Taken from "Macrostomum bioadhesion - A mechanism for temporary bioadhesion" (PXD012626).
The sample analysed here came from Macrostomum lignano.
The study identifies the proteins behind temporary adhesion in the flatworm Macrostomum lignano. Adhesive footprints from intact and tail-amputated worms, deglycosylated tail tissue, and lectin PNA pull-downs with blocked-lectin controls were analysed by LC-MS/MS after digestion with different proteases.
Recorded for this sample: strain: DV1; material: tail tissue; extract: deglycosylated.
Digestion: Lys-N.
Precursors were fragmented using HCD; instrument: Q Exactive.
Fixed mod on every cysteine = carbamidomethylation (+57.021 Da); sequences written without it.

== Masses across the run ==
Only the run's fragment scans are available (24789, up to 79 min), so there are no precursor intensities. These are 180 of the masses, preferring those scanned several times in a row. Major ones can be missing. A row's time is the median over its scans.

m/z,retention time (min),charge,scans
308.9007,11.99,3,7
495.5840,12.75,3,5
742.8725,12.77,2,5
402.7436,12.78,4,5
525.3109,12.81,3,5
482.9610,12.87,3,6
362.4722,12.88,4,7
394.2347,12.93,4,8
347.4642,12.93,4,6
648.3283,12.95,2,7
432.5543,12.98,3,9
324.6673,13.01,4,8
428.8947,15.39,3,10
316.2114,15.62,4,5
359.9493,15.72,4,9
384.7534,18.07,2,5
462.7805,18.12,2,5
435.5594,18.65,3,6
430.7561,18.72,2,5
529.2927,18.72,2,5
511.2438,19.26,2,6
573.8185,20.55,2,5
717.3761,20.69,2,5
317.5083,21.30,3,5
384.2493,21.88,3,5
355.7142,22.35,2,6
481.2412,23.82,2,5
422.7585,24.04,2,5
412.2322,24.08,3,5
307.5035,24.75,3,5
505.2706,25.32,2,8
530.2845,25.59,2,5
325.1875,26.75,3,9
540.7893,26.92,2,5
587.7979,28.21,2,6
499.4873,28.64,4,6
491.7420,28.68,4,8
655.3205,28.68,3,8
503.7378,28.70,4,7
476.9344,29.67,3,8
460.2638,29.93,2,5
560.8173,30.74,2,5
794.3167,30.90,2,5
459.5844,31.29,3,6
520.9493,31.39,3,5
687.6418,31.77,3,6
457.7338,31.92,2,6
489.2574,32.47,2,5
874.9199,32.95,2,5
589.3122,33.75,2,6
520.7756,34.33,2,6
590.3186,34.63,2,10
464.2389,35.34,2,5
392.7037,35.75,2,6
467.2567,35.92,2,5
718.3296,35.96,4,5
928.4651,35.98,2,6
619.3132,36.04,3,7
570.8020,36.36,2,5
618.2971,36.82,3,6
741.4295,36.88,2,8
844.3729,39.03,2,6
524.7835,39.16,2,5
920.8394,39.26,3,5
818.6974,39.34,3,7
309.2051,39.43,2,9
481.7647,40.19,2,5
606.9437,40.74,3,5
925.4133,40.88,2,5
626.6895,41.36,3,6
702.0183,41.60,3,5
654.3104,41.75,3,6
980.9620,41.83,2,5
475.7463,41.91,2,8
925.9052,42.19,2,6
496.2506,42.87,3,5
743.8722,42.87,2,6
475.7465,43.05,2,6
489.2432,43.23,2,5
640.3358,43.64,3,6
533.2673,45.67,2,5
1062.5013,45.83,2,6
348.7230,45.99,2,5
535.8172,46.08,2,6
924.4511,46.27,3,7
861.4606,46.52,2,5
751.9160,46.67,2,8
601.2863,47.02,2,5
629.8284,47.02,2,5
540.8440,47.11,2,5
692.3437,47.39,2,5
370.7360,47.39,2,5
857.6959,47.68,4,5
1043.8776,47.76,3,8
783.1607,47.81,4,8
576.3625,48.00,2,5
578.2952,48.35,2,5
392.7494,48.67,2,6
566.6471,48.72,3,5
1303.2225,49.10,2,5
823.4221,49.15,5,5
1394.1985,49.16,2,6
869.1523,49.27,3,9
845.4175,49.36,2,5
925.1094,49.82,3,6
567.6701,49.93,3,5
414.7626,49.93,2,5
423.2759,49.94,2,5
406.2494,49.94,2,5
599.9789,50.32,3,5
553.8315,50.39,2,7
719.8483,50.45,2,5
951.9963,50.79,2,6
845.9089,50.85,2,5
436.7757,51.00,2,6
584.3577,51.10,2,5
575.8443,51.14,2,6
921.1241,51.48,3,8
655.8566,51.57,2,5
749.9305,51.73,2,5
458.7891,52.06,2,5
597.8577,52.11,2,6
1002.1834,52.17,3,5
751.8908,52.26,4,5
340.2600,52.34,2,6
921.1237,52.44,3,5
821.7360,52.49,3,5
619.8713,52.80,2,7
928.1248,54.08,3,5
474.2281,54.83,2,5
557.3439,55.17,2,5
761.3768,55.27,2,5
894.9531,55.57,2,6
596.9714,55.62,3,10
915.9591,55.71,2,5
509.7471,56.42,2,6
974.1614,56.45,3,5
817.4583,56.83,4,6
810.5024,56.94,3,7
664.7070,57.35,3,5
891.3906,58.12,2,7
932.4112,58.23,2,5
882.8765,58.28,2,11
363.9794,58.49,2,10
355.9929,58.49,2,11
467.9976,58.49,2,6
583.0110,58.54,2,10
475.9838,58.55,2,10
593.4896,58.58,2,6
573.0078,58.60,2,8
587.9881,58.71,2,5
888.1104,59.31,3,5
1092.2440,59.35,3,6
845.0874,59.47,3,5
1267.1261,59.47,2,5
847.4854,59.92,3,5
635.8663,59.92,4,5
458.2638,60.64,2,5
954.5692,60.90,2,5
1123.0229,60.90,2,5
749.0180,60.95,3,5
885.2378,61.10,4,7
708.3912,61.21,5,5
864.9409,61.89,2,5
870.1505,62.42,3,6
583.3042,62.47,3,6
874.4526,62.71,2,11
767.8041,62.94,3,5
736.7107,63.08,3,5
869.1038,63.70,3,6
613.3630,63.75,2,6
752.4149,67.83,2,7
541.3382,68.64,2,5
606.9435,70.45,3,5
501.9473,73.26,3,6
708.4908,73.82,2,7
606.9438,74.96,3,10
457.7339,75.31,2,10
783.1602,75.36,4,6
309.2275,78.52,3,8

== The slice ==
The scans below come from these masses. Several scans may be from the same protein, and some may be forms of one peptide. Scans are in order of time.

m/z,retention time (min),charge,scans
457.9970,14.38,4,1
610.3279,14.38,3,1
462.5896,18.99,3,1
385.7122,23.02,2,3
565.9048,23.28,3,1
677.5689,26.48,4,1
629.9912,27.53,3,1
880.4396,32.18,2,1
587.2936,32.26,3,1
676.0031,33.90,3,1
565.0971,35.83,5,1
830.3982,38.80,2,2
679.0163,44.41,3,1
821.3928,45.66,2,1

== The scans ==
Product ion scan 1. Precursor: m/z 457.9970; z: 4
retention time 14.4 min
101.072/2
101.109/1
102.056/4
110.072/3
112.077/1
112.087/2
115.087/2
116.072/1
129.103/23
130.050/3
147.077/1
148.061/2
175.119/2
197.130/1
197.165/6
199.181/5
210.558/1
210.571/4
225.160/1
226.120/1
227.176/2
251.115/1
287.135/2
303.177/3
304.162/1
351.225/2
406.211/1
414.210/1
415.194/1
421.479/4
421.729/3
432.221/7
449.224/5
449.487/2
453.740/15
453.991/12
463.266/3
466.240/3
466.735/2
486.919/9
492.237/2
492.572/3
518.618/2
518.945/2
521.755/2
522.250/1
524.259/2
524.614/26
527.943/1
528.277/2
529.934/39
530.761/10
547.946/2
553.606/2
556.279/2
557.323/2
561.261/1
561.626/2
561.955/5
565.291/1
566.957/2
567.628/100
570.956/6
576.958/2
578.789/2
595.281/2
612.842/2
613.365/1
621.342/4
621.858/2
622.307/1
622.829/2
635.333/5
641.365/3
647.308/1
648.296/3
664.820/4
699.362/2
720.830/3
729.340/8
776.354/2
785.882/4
Candidate sequences: {"KLLEREQRQSEQRE": "99%"}
From: Asparagine--tRNA ligase, cytoplasmic (A0A1I8G0B8)
Peak assignments:
imm Q: 101.072
a1: 101.109
imm E: 102.056
imm R-NH3: 112.087
y1-H2O: 130.050
y1: 148.061
internal LL-CO: 199.181
b2-NH3: 225.160
internal LL: 227.176
y2-NH3: 287.135
y2: 304.162
y3-H2O: 414.210
y3-NH3: 415.194
y3: 432.221
y10+++: 449.224
p-NH3++++: 453.740
p-NH3++++ isotope: 453.991
y7++: 466.735
y11+++: 492.237
y11+++ isotope: 492.572
y8-H2O++: 521.755
y8-NH3++: 522.250
internal LERE: 528.277
y12+++: 529.934
y8++: 530.761
y4: 561.261
y13+++: 567.628
y9++: 595.281
y5: 648.296
y10-NH3++: 664.820
y11-NH3++: 729.340
y6: 776.354
y12-NH3++: 785.882

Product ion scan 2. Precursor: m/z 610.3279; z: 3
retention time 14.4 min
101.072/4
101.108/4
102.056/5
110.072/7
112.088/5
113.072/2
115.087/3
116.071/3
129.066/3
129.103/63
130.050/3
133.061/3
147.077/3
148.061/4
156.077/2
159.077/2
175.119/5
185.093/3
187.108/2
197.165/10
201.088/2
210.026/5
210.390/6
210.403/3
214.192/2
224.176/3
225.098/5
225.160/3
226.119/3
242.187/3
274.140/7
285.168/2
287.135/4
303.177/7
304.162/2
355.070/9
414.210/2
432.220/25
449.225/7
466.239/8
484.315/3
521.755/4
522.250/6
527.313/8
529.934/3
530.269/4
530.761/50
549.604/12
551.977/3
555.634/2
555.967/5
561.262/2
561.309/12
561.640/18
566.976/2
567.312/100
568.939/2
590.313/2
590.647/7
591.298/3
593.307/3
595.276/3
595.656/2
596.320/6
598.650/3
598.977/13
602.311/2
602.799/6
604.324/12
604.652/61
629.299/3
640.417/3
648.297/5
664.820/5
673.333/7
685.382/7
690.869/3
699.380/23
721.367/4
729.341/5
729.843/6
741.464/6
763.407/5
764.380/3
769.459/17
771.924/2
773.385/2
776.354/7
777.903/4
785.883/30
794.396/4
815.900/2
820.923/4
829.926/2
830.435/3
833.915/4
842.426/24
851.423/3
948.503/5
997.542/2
Same neutral mass as scan 1, in a different charge state and at about the same time. Shared peaks include that scan's y2, y3, y4, y5, y6, y8++, y9++ and y12+++.
Candidate sequences: {"KLLEREQRQSEQRE": "99%"}
From: Asparagine--tRNA ligase, cytoplasmic (A0A1I8G0B8)
Peak assignments:
imm Q: 101.072
a1: 101.108
imm E: 102.056
imm R-NH3: 112.088
y1-H2O: 130.050
y1: 148.061
a2: 214.192
b2-H2O: 224.176
b2-NH3: 225.160
b2: 242.187
internal QR: 285.168
y2-NH3: 287.135
y2: 304.162
y3-H2O: 414.210
y3: 432.220
b4: 484.315
y8-H2O++: 521.755
y8-NH3++: 522.250
b8++: 527.313
y12+++: 529.934
y12+++ isotope: 530.269
y8++: 530.761
y4: 561.262
y9++: 595.276
p-H2O+++: 604.324
p-NH3+++: 604.652
b5: 640.417
y5: 648.297
y10-NH3++: 664.820
y10++: 673.333
b11-NH3++: 690.869
b11++: 699.380
y11-NH3++: 729.341
y11-NH3++ isotope: 729.843
a6: 741.464
b12++: 763.407
b6: 769.459
y6: 776.354
y12-NH3++: 785.883
y12++: 794.396
y13-NH3++: 842.426

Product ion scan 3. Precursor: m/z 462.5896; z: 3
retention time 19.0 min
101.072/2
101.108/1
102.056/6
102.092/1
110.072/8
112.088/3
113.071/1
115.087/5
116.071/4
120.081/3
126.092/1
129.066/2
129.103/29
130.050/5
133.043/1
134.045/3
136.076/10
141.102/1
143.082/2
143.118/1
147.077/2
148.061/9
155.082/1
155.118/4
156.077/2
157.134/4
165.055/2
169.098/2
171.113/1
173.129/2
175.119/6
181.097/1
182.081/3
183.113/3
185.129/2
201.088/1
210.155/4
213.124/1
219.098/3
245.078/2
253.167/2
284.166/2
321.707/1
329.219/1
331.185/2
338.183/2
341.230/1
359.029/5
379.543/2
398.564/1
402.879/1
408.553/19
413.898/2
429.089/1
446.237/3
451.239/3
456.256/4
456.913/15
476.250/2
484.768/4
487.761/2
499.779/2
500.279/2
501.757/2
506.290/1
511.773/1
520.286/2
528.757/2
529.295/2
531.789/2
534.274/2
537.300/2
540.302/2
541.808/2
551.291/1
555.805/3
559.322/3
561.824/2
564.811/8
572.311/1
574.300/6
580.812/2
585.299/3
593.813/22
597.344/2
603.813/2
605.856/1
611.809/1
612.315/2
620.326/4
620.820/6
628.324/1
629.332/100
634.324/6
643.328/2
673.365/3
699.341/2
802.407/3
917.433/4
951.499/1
Candidate sequences: {"KALRDENLRAAE": "99%"}
From: Asparagine--tRNA ligase, cytoplasmic (A0A1I8G0B8)
Peak assignments:
a1: 101.108
imm E: 102.056
imm R-NH3: 112.088
internal AA-CO: 115.087
y1-H2O: 130.050
internal AA: 143.082
y1: 148.061
internal AL-CO: 157.134
b2-NH3: 183.113
internal AL: 185.129
y2-H2O: 201.088
y2: 219.098
internal DE: 245.078
b5-NH3++: 284.166
internal ALR: 341.230
y4: 446.237
internal ALRD: 456.256
p-NH3+++: 456.913
y9-NH3++: 528.757
b9-NH3++: 540.302
y5: 559.322
y10-NH3++: 585.299
y10++: 593.813
y11-H2O++: 620.326
y11-NH3++: 620.820
y11++: 629.332
y6: 673.365
y7: 802.407
y8: 917.433

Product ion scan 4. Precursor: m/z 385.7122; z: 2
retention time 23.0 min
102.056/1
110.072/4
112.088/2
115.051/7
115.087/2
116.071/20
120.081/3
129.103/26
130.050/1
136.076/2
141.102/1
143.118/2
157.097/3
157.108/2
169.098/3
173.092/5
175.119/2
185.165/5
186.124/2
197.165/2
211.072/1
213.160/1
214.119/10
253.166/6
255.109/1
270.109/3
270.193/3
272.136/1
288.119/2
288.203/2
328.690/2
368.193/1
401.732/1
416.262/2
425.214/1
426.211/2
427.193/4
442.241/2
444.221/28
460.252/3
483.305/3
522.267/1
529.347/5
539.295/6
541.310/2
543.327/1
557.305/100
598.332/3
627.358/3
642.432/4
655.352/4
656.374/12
Candidate sequences: {"NVLRPDG": "99%"}
From: Asparagine--tRNA ligase, cytoplasmic (A0A1I8G0B8)
Peak assignments:
imm R-NH3: 112.088
internal VL-CO: 185.165
a2: 186.124
internal VL: 213.160
b2: 214.119
y3-H2O: 270.109
internal LR: 270.193
y3: 288.119
y6++: 328.690
y4-H2O: 426.211
y4-NH3: 427.193
y4: 444.221
b4: 483.305
y5-H2O: 539.295
y5: 557.305
y6: 656.374

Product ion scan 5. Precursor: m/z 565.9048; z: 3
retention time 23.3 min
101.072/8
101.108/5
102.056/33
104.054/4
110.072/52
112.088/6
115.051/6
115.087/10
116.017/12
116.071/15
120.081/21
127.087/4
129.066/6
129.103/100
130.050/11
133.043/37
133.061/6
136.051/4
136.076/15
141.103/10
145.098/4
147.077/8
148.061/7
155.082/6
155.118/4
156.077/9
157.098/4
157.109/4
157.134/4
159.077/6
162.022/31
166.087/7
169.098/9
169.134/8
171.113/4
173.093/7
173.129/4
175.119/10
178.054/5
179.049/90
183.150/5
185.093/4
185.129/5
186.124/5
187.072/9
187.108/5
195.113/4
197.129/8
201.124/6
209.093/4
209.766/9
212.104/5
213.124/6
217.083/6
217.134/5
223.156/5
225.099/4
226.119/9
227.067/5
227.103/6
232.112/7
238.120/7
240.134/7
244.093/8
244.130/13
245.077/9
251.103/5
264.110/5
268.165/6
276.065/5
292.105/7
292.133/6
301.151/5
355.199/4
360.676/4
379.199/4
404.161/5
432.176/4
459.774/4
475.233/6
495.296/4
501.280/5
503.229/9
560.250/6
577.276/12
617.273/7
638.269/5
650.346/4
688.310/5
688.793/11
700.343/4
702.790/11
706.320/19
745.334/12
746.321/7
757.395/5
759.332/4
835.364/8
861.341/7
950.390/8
Candidate sequences: {"KDCVGGEDEERELC": "99%"}
From: Serine protease 12 (BOX15_Mlig019787g1, A0A267FDY5)
Peak assignments:
a1: 101.108
imm E: 102.056
imm R-NH3: 112.088
imm C(cam): 133.043
y1: 179.049
b2-H2O: 226.119
b2-NH3: 227.103
internal GGE: 244.093
b2: 244.130
y2: 292.133
b3: 404.161
a4: 475.233
b4: 503.229
b5: 560.250
y4: 577.276
b6: 617.273
b11++: 638.269
y5-H2O: 688.310
b12++: 702.790
y5: 706.320
b7: 746.321
b13++: 759.332
y6: 835.364
b8: 861.341
y7: 950.390

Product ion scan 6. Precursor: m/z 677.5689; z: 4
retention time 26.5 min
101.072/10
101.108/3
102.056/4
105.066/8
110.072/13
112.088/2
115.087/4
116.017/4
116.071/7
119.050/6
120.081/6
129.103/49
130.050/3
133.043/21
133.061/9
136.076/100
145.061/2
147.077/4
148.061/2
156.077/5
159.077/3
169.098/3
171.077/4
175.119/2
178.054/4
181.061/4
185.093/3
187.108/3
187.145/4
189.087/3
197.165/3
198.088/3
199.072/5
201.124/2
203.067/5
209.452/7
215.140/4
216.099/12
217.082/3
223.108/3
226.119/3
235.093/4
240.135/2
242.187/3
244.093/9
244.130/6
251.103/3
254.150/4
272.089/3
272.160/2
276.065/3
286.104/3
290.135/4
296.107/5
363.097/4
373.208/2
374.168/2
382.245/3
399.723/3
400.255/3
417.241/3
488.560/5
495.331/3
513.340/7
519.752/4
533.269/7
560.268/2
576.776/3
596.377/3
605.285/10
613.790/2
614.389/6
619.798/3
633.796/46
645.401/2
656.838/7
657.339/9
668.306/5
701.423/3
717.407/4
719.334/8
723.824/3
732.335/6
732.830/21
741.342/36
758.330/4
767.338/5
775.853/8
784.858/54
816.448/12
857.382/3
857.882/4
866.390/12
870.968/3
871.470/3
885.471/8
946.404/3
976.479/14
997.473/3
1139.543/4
Candidate sequences: {"KLGTLTSDCYSQSGGNYRGEAARTD": "99%"}
From: Serine protease 12 (BOX15_Mlig019787g1, A0A267FDY5)
Peak assignments:
imm Q: 101.072
a1: 101.108
imm E: 102.056
imm R-NH3: 112.088
imm C(cam): 133.043
imm Y: 136.076
internal SG: 145.061
internal GT: 159.077
internal TS-H2O: 171.077
internal TL-CO: 187.145
internal TS: 189.087
internal SQ-H2O: 198.088
internal SD: 203.067
internal TL: 215.140
internal SQ: 216.099
y2-H2O: 217.082
y4-NH3++: 223.108
y2: 235.093
b2: 242.187
internal YS: 251.103
internal LGT-H2O: 254.150
internal LGT: 272.160
internal DC: 276.065
internal SDC: 363.097
internal GTLT: 373.208
y3-NH3: 374.168
b4-H2O: 382.245
b8-H2O++: 399.723
b4: 400.255
b5-H2O: 495.331
b5: 513.340
y9++: 519.752
y5: 533.269
y10++: 576.776
b6-H2O: 596.377
y11++: 605.285
b11++: 613.790
b6: 614.389
y12++: 633.796
y13-H2O++: 668.306
b7: 701.423
y7: 719.334
y14-H2O++: 732.335
y14-NH3++: 732.830
y14++: 741.342
y15-H2O++: 775.853
y15++: 784.858
b8: 816.448
y16-H2O++: 857.382
y16-NH3++: 857.882
y16++: 866.390
y17++: 946.404
b9: 976.479
b10: 1139.543

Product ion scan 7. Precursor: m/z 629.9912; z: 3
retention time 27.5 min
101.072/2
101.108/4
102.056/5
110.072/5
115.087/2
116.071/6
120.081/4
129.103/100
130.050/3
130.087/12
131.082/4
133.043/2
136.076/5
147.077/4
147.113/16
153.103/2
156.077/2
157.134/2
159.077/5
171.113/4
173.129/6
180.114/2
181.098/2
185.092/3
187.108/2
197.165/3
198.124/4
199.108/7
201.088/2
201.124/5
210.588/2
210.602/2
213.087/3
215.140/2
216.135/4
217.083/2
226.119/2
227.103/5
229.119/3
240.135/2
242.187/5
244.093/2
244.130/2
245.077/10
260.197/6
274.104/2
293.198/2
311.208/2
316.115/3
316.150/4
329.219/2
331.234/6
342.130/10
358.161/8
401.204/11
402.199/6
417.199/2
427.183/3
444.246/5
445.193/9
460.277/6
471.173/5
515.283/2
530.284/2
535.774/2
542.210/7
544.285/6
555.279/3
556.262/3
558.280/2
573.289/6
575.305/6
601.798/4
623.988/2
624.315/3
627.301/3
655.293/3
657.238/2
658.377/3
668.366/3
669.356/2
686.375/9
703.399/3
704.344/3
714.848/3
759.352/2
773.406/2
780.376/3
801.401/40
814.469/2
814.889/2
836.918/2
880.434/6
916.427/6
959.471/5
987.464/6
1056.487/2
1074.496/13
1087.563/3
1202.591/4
Candidate sequences: {"KSIDEIKSADPEDEALK": "99%"}
From: Rho GDP-dissociation inhibitor 3 (A0A1I8HRT4)
Peak assignments:
a1: 101.108
imm E: 102.056
y1-H2O: 129.103
y1-NH3: 130.087
internal SA-CO: 131.082
y1: 147.113
internal SA: 159.077
internal SI-CO: 173.129
internal DP-CO: 185.092
b2-H2O: 198.124
b2-NH3: 199.108
internal EA: 201.088
internal SI: 201.124
internal DP: 213.087
b2: 216.135
internal DE-CO: 217.083
internal PE: 227.103
internal ID: 229.119
y2-H2O: 242.187
internal DE: 245.077
y2: 260.197
internal SAD: 274.104
b3-H2O: 311.208
internal DEA: 316.115
internal SID: 316.150
b3: 329.219
y3: 331.234
internal DPE: 342.130
internal IDE: 358.161
y7++: 401.204
internal KSAD: 402.199
b4: 444.246
internal SIDE: 445.193
y4: 460.277
internal PEDE: 471.173
b10-NH3++: 535.774
internal PEDEA: 542.210
b10++: 544.285
b5-H2O: 555.279
b5-NH3: 556.262
y5-NH3: 558.280
b5: 573.289
y5: 575.305
y11++: 601.798
p-H2O+++: 623.988
p-NH3+++: 624.315
internal PEDEAL: 655.293
a6: 658.377
b6-H2O: 668.366
b6: 686.375
y6: 704.344
b13++: 714.848
y14++: 780.376
y7: 801.401
b7: 814.469
b15++: 814.889
y15++: 836.918
y16++: 880.434
y8: 916.427
y9: 987.464
y10-H2O: 1056.487
y10: 1074.496
b10: 1087.563
y11: 1202.591

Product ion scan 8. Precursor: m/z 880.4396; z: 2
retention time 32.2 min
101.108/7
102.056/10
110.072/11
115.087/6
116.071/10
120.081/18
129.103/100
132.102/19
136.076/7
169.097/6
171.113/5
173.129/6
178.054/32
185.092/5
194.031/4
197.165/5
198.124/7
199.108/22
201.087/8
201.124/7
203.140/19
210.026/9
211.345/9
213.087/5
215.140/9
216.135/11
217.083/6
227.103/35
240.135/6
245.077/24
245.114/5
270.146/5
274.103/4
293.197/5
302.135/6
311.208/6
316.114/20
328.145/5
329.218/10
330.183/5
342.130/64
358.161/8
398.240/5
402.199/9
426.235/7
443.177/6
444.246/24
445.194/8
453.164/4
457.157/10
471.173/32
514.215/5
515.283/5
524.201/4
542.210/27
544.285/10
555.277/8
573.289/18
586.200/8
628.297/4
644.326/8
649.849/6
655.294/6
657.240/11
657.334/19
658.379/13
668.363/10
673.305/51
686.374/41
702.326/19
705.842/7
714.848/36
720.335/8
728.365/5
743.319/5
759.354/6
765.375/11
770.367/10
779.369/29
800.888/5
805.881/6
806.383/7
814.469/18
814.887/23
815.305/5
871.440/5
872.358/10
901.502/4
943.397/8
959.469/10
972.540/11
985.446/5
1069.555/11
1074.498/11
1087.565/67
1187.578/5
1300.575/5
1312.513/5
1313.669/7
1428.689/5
Against scan 7, the neutral mass is about 128.09 Da lighter. Recurring here: that scan's b4, b5, b6, b7, b10, b10++, b13++ and b15++. Moved by the same mass: that scan's y7 to 673.305 (y6 here), y11 to 1074.498 (y10 here).
Candidate sequences: {"KSIDEIKSADPEDEAL": "99%"}
From: Rho GDP-dissociation inhibitor 3 (A0A1I8HRT4)
Peak assignments:
a1: 101.108
imm E: 102.056
y1: 132.102
internal SI-CO: 173.129
internal DP-CO: 185.092
b2-H2O: 198.124
b2-NH3: 199.108
internal EA: 201.087
internal SI: 201.124
y2: 203.140
internal DP: 213.087
b2: 216.135
internal DE-CO: 217.083
internal PE: 227.103
internal DE: 245.077
internal SAD: 274.103
b3-H2O: 311.208
internal DEA: 316.114
b3: 329.218
internal DPE: 342.130
internal IDE: 358.161
internal KSAD: 402.199
b4-H2O: 426.235
b4: 444.246
internal SIDE: 445.194
internal DPED: 457.157
internal PEDE: 471.173
internal PEDEA: 542.210
b10++: 544.285
b5-H2O: 555.277
b5: 573.289
y6-H2O: 655.294
b12++: 657.334
a6: 658.379
b6-H2O: 668.363
y6: 673.305
b6: 686.374
b13-H2O++: 705.842
b13++: 714.848
b14-H2O++: 770.367
b14++: 779.369
b15-H2O++: 805.881
b15-NH3++: 806.383
b7: 814.469
b15++: 814.887
b8: 901.502
b9: 972.540
b10-H2O: 1069.555
y10: 1074.498
b10: 1087.565
y11: 1187.578
b12: 1313.669
b13: 1428.689

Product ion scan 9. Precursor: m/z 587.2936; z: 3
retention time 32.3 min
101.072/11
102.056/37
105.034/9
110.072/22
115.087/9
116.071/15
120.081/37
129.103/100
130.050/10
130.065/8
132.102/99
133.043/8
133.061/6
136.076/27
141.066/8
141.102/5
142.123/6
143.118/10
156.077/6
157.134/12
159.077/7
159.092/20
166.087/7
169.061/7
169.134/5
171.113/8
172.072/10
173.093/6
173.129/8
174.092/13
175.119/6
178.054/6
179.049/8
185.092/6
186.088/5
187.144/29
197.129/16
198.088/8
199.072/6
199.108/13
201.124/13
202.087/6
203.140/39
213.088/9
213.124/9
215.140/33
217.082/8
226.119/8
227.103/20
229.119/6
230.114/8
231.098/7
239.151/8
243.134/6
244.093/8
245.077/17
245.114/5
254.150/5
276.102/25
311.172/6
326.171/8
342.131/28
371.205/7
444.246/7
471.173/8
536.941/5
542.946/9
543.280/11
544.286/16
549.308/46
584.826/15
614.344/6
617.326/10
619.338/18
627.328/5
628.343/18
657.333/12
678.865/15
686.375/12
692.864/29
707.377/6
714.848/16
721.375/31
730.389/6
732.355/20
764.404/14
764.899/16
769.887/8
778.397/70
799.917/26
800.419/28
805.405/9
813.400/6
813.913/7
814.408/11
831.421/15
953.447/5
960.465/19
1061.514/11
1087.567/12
The same neutral mass as scan 8, at another charge and at about the same time. Recurring here: scan 8's b4, b6, b10, b10++, b12++, b13++, y1 and y2.
Candidate sequences: {"KSIDEIKSADPEDEAL": "90%"}
From: Rho GDP-dissociation inhibitor 3 (A0A1I8HRT4)
Peak assignments:
imm E: 102.056
y1: 132.102
b2-NH3: 199.108
y2: 203.140
b4: 444.246
b10++: 544.286
b12++: 657.333
b6: 686.375
b13++: 714.848
b10: 1087.567

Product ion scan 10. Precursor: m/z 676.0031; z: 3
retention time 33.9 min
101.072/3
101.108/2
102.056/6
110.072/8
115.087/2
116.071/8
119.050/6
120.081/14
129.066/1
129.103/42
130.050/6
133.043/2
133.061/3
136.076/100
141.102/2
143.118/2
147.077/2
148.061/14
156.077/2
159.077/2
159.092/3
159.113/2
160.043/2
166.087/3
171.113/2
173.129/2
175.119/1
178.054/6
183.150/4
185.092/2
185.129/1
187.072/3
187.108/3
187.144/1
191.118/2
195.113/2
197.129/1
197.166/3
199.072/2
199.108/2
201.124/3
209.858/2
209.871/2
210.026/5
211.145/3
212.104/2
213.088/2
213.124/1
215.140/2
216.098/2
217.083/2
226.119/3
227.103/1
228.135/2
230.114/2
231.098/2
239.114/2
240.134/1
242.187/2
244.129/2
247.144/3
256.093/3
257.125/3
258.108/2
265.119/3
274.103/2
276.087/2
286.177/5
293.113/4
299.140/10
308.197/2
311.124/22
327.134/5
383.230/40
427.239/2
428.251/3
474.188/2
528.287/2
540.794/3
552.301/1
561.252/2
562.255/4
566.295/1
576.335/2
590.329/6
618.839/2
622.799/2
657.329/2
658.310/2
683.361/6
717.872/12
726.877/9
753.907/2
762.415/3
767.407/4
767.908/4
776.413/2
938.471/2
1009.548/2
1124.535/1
Candidate sequences: {"KIADVRPNDAVGESVYYE as its M+1 isotope": "99%"}
From: Serine protease 12 (BOX15_Mlig019787g1, A0A267FDY5)
Peak assignments:
a1: 101.108
imm E: 102.056
y1-H2O: 130.050
imm Y: 136.076
internal AV-CO: 143.118
y1: 148.061
internal AD-CO: 159.077
internal SV-CO: 159.113
internal AV: 171.113
internal IA: 185.129
internal AD: 187.072
internal SV: 187.108
internal ES-H2O: 199.072
internal PN: 212.104
internal ES: 217.083
internal AVG: 228.135
b2: 242.187
internal GES-H2O: 256.093
internal GES: 274.103
y2-H2O: 293.113
internal YY-CO: 299.140
y2: 311.124
internal YY: 327.134
b4: 428.251
y3: 474.188
b10++: 540.794
b11++: 590.329
b12++: 618.839
b13++: 683.361
b14-H2O++: 717.872
b14++: 726.877
b15-H2O++: 767.407
b15-H2O++ isotope: 767.908
b15++: 776.413
b9: 1009.548

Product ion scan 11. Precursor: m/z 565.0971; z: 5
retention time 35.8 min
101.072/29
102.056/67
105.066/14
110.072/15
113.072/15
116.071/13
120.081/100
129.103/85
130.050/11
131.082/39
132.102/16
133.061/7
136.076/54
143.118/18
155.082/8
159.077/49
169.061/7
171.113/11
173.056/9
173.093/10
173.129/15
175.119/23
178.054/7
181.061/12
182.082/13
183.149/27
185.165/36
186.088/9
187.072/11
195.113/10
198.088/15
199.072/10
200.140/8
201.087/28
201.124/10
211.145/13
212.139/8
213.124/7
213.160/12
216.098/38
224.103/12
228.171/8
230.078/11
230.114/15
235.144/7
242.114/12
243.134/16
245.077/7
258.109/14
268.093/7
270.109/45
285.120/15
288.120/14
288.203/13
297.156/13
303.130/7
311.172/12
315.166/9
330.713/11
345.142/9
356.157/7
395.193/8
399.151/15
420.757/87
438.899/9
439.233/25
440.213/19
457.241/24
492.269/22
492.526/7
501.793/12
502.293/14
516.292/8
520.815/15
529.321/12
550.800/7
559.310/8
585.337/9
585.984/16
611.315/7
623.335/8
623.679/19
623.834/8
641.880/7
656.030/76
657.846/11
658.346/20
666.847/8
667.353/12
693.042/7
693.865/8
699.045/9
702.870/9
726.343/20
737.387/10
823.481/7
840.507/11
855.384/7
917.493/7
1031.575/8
Candidate sequences: {"KKTERFPETESENTLQLDELLTVT": "60%", "anything else": "40%"}
From: U-box domain-containing protein (BOX15_Mlig020657g3, A0A267FV62), if the peptide is right
Peak assignments:
imm Q: 101.072
y1-H2O: 102.056
imm F: 120.081
b2++: 129.103
b3-NH3++: 171.113
y2-H2O: 201.124
b4-H2O++: 235.144
b9-NH3++: 550.800
b9++: 559.310
b10++: 623.834
b11-H2O++: 658.346
b11++: 667.353
y9: 1031.575

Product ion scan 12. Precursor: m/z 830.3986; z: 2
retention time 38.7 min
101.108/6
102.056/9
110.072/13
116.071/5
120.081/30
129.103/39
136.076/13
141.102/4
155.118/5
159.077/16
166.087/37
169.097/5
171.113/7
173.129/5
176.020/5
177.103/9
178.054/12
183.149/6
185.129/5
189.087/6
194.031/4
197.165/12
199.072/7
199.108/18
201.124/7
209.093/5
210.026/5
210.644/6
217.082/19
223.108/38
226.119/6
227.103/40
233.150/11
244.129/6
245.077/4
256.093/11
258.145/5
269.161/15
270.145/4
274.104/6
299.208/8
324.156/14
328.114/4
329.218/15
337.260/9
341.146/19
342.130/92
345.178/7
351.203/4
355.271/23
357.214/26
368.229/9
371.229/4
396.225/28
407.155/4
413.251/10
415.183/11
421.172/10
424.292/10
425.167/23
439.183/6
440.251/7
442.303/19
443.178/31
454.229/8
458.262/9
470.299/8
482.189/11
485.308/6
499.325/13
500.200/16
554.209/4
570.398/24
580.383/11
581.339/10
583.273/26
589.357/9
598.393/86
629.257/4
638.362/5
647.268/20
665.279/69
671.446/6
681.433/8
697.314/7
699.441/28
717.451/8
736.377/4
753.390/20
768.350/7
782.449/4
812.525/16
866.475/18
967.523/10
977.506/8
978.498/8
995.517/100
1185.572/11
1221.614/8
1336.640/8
Candidate sequences: {"KVANPAGDLEPEDTGF": "99%"}
From: Rho GDP-dissociation inhibitor 3 (A0A1I8HRT4)
Peak assignments:
a1: 101.108
imm E: 102.056
imm F: 120.081
y1: 166.087
y2: 223.108
internal PAG: 226.119
internal DTG-H2O: 256.093
internal DTG: 274.104
b3: 299.208
y3: 324.156
internal PAGD: 341.146
internal PED: 342.130
b4-NH3: 396.225
b4: 413.251
internal GDLE: 415.183
y4-H2O: 421.172
y4: 439.183
internal PEDT: 443.178
internal PAGDL: 454.229
internal PEDTG: 500.200
b6: 581.339
internal PAGDLE: 583.273
b7: 638.362
y6-H2O: 647.268
y6: 665.279
b8: 753.390
b9: 866.475
a10: 967.523
b10-H2O: 977.506
b10-NH3: 978.498
b10: 995.517
b12: 1221.614
b13: 1336.640

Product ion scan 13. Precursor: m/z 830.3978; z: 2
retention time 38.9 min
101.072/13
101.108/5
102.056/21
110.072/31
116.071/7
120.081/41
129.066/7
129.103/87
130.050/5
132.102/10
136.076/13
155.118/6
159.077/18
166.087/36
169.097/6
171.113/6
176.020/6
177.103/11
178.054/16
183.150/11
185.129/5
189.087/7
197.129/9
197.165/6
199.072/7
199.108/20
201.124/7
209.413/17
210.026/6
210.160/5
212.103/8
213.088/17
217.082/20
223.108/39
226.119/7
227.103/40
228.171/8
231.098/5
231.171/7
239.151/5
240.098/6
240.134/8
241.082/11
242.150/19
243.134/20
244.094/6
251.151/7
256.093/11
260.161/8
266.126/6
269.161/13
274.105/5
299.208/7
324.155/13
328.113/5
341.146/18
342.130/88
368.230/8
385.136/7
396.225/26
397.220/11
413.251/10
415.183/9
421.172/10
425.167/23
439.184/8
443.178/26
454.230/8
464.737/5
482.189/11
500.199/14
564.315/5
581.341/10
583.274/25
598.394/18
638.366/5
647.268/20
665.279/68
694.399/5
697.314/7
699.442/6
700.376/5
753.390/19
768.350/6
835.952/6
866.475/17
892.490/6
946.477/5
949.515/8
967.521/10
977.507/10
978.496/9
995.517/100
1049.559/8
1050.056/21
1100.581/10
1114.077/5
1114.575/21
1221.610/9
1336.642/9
Same precursor as scan 12 and at about the same time. The peaks in common include that scan's b10, b12, b13, y1, y2, y3, y4 and y6.
Candidate sequences: {"KVANPAGDLEPEDTGF": "99%"}
From: Rho GDP-dissociation inhibitor 3 (A0A1I8HRT4)
Peak assignments:
a1: 101.108
imm E: 102.056
imm F: 120.081
y1: 166.087
b2-H2O: 210.160
y2: 223.108
internal PAG: 226.119
b2: 228.171
internal AGD: 244.094
internal DTG-H2O: 256.093
internal DTG: 274.105
b3: 299.208
y3: 324.155
internal PAGD: 341.146
internal PED: 342.130
b4-NH3: 396.225
b4: 413.251
internal GDLE: 415.183
y4-H2O: 421.172
y4: 439.184
internal PEDT: 443.178
internal PAGDL: 454.230
internal PEDTG: 500.199
b6-NH3: 564.315
b6: 581.341
internal PAGDLE: 583.274
b7: 638.366
y6-H2O: 647.268
y6: 665.279
b8: 753.390
b9: 866.475
a10: 967.521
b10-H2O: 977.507
b10-NH3: 978.496
b10: 995.517
b12: 1221.610
b13: 1336.642

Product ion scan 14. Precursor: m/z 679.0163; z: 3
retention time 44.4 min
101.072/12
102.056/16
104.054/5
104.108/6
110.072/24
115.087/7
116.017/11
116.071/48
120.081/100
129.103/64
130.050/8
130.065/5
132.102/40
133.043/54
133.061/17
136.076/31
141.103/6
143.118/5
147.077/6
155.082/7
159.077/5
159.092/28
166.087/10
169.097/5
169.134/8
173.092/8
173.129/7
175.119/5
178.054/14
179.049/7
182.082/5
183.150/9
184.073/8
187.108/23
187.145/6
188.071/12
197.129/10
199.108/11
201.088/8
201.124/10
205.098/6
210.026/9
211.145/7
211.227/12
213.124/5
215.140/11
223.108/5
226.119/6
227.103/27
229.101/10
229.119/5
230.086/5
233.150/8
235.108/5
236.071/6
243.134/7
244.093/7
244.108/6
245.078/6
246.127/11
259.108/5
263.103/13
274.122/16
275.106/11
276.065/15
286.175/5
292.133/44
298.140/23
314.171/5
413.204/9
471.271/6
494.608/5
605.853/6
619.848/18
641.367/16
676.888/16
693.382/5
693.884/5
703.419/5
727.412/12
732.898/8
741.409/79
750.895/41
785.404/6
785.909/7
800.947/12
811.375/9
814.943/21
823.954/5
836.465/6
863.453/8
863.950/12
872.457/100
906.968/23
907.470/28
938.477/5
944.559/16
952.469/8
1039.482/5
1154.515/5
Candidate sequences: {"KDSRLSPRLVEAEFDCL": "90%"}
From: U-box domain-containing protein (BOX15_Mlig020657g3, A0A267FV62)
Peak assignments:
imm E: 102.056
imm F: 120.081
y1: 132.102
imm C(cam): 133.043
b3++: 166.087
b2-H2O: 226.119
b2-NH3: 227.103
y2-H2O: 274.122
y2: 292.133
b11++: 641.367
b12++: 676.888
b13-NH3++: 732.898
b13++: 741.409
b14++: 814.943
b15-H2O++: 863.453
b15-NH3++: 863.950
b15++: 872.457
b16++: 952.469

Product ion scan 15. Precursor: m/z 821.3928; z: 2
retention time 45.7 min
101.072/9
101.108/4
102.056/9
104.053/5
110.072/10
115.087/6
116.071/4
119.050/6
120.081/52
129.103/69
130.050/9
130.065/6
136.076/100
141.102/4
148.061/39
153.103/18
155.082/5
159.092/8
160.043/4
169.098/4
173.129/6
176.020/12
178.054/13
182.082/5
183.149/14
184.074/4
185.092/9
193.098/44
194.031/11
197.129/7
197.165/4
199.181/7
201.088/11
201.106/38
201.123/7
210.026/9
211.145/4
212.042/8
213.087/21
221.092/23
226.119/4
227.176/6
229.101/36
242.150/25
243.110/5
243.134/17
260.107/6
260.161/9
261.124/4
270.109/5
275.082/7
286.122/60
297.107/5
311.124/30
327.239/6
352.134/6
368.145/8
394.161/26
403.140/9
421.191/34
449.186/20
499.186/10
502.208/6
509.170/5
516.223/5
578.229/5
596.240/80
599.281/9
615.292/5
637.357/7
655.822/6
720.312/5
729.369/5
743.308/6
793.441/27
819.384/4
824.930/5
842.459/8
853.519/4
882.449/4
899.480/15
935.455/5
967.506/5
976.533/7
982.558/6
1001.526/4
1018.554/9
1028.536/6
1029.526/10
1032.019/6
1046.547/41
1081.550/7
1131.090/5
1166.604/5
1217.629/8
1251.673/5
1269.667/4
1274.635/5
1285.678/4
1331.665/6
Candidate sequences: {"KVVCNQLGFPMGYE": "99%"}
From: Serine protease 12 (BOX15_Mlig019787g1, A0A267FDY5)
Peak assignments:
imm Q: 101.072
a1: 101.108
imm E: 102.056
imm M: 104.053
imm F: 120.081
y1-H2O: 130.050
imm Y: 136.076
y1: 148.061
b2-NH3: 211.145
internal PMG: 286.122
y2: 311.124
b3: 327.239
internal MGY: 352.134
y3: 368.145
internal CNQ: 403.140
internal PMGY: 449.186
y4: 499.186
internal VCNQ: 502.208
internal CNQL: 516.223
y5-H2O: 578.229
y5: 596.240
b6: 729.369
y6: 743.308
b7: 842.459
b8-NH3: 882.449
b8: 899.480
a9: 1018.554
b9-H2O: 1028.536
b9-NH3: 1029.526
b9: 1046.547
b11: 1274.635
b12: 1331.665

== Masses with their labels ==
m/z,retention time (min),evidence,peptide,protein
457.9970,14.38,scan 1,KLLEREQRQSEQRE,"Asparagine--tRNA ligase, cytoplasmic (A0A1I8G0B8)"
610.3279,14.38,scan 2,KLLEREQRQSEQRE,"Asparagine--tRNA ligase, cytoplasmic (A0A1I8G0B8)"
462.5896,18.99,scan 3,KALRDENLRAAE,"Asparagine--tRNA ligase, cytoplasmic (A0A1I8G0B8)"
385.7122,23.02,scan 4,NVLRPDG,"Asparagine--tRNA ligase, cytoplasmic (A0A1I8G0B8)"
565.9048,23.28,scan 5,KDCVGGEDEERELC,Serine protease 12 (A0A267FDY5)
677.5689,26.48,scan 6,KLGTLTSDCYSQSGGNYRGEAARTD,Serine protease 12 (A0A267FDY5)
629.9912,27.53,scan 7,KSIDEIKSADPEDEALK,Rho GDP-dissociation inhibitor 3 (A0A1I8HRT4)
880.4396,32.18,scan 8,KSIDEIKSADPEDEAL,Rho GDP-dissociation inhibitor 3 (A0A1I8HRT4)
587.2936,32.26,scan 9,KSIDEIKSADPEDEAL,Rho GDP-dissociation inhibitor 3 (A0A1I8HRT4)
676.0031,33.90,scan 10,KIADVRPNDAVGESVYYE as its M+1 isotope,Serine protease 12 (A0A267FDY5)
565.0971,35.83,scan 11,KKTERFPETESENTLQLDELLTVT (uncertain),"U-box domain-containing protein (A0A267FV62), if the peptide is right"
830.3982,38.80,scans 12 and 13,KVANPAGDLEPEDTGF,Rho GDP-dissociation inhibitor 3 (A0A1I8HRT4)
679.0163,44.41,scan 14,KDSRLSPRLVEAEFDCL,U-box domain-containing protein (A0A267FV62)
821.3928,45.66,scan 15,KVVCNQLGFPMGYE,Serine protease 12 (A0A267FDY5)

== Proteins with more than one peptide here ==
- Scans 1, 2, 3 and 4: 3 peptides of Asparagine--tRNA ligase, cytoplasmic (A0A1I8G0B8). These scans cover residues 77-90, 97-108 and 412-418 of its 556 residues.
- Scans 5, 6, 10 and 15: 4 peptides of Serine protease 12 (BOX15_Mlig019787g1, A0A267FDY5). These scans cover residues 369-393, 502-515, 634-651 and 738-751 of its 1231 residues.
- Scans 7, 8, 9, 12 and 13: 3 peptides of Rho GDP-dissociation inhibitor 3 (A0A1I8HRT4). These scans cover residues 4-19 and 25-41 of its 200 residues.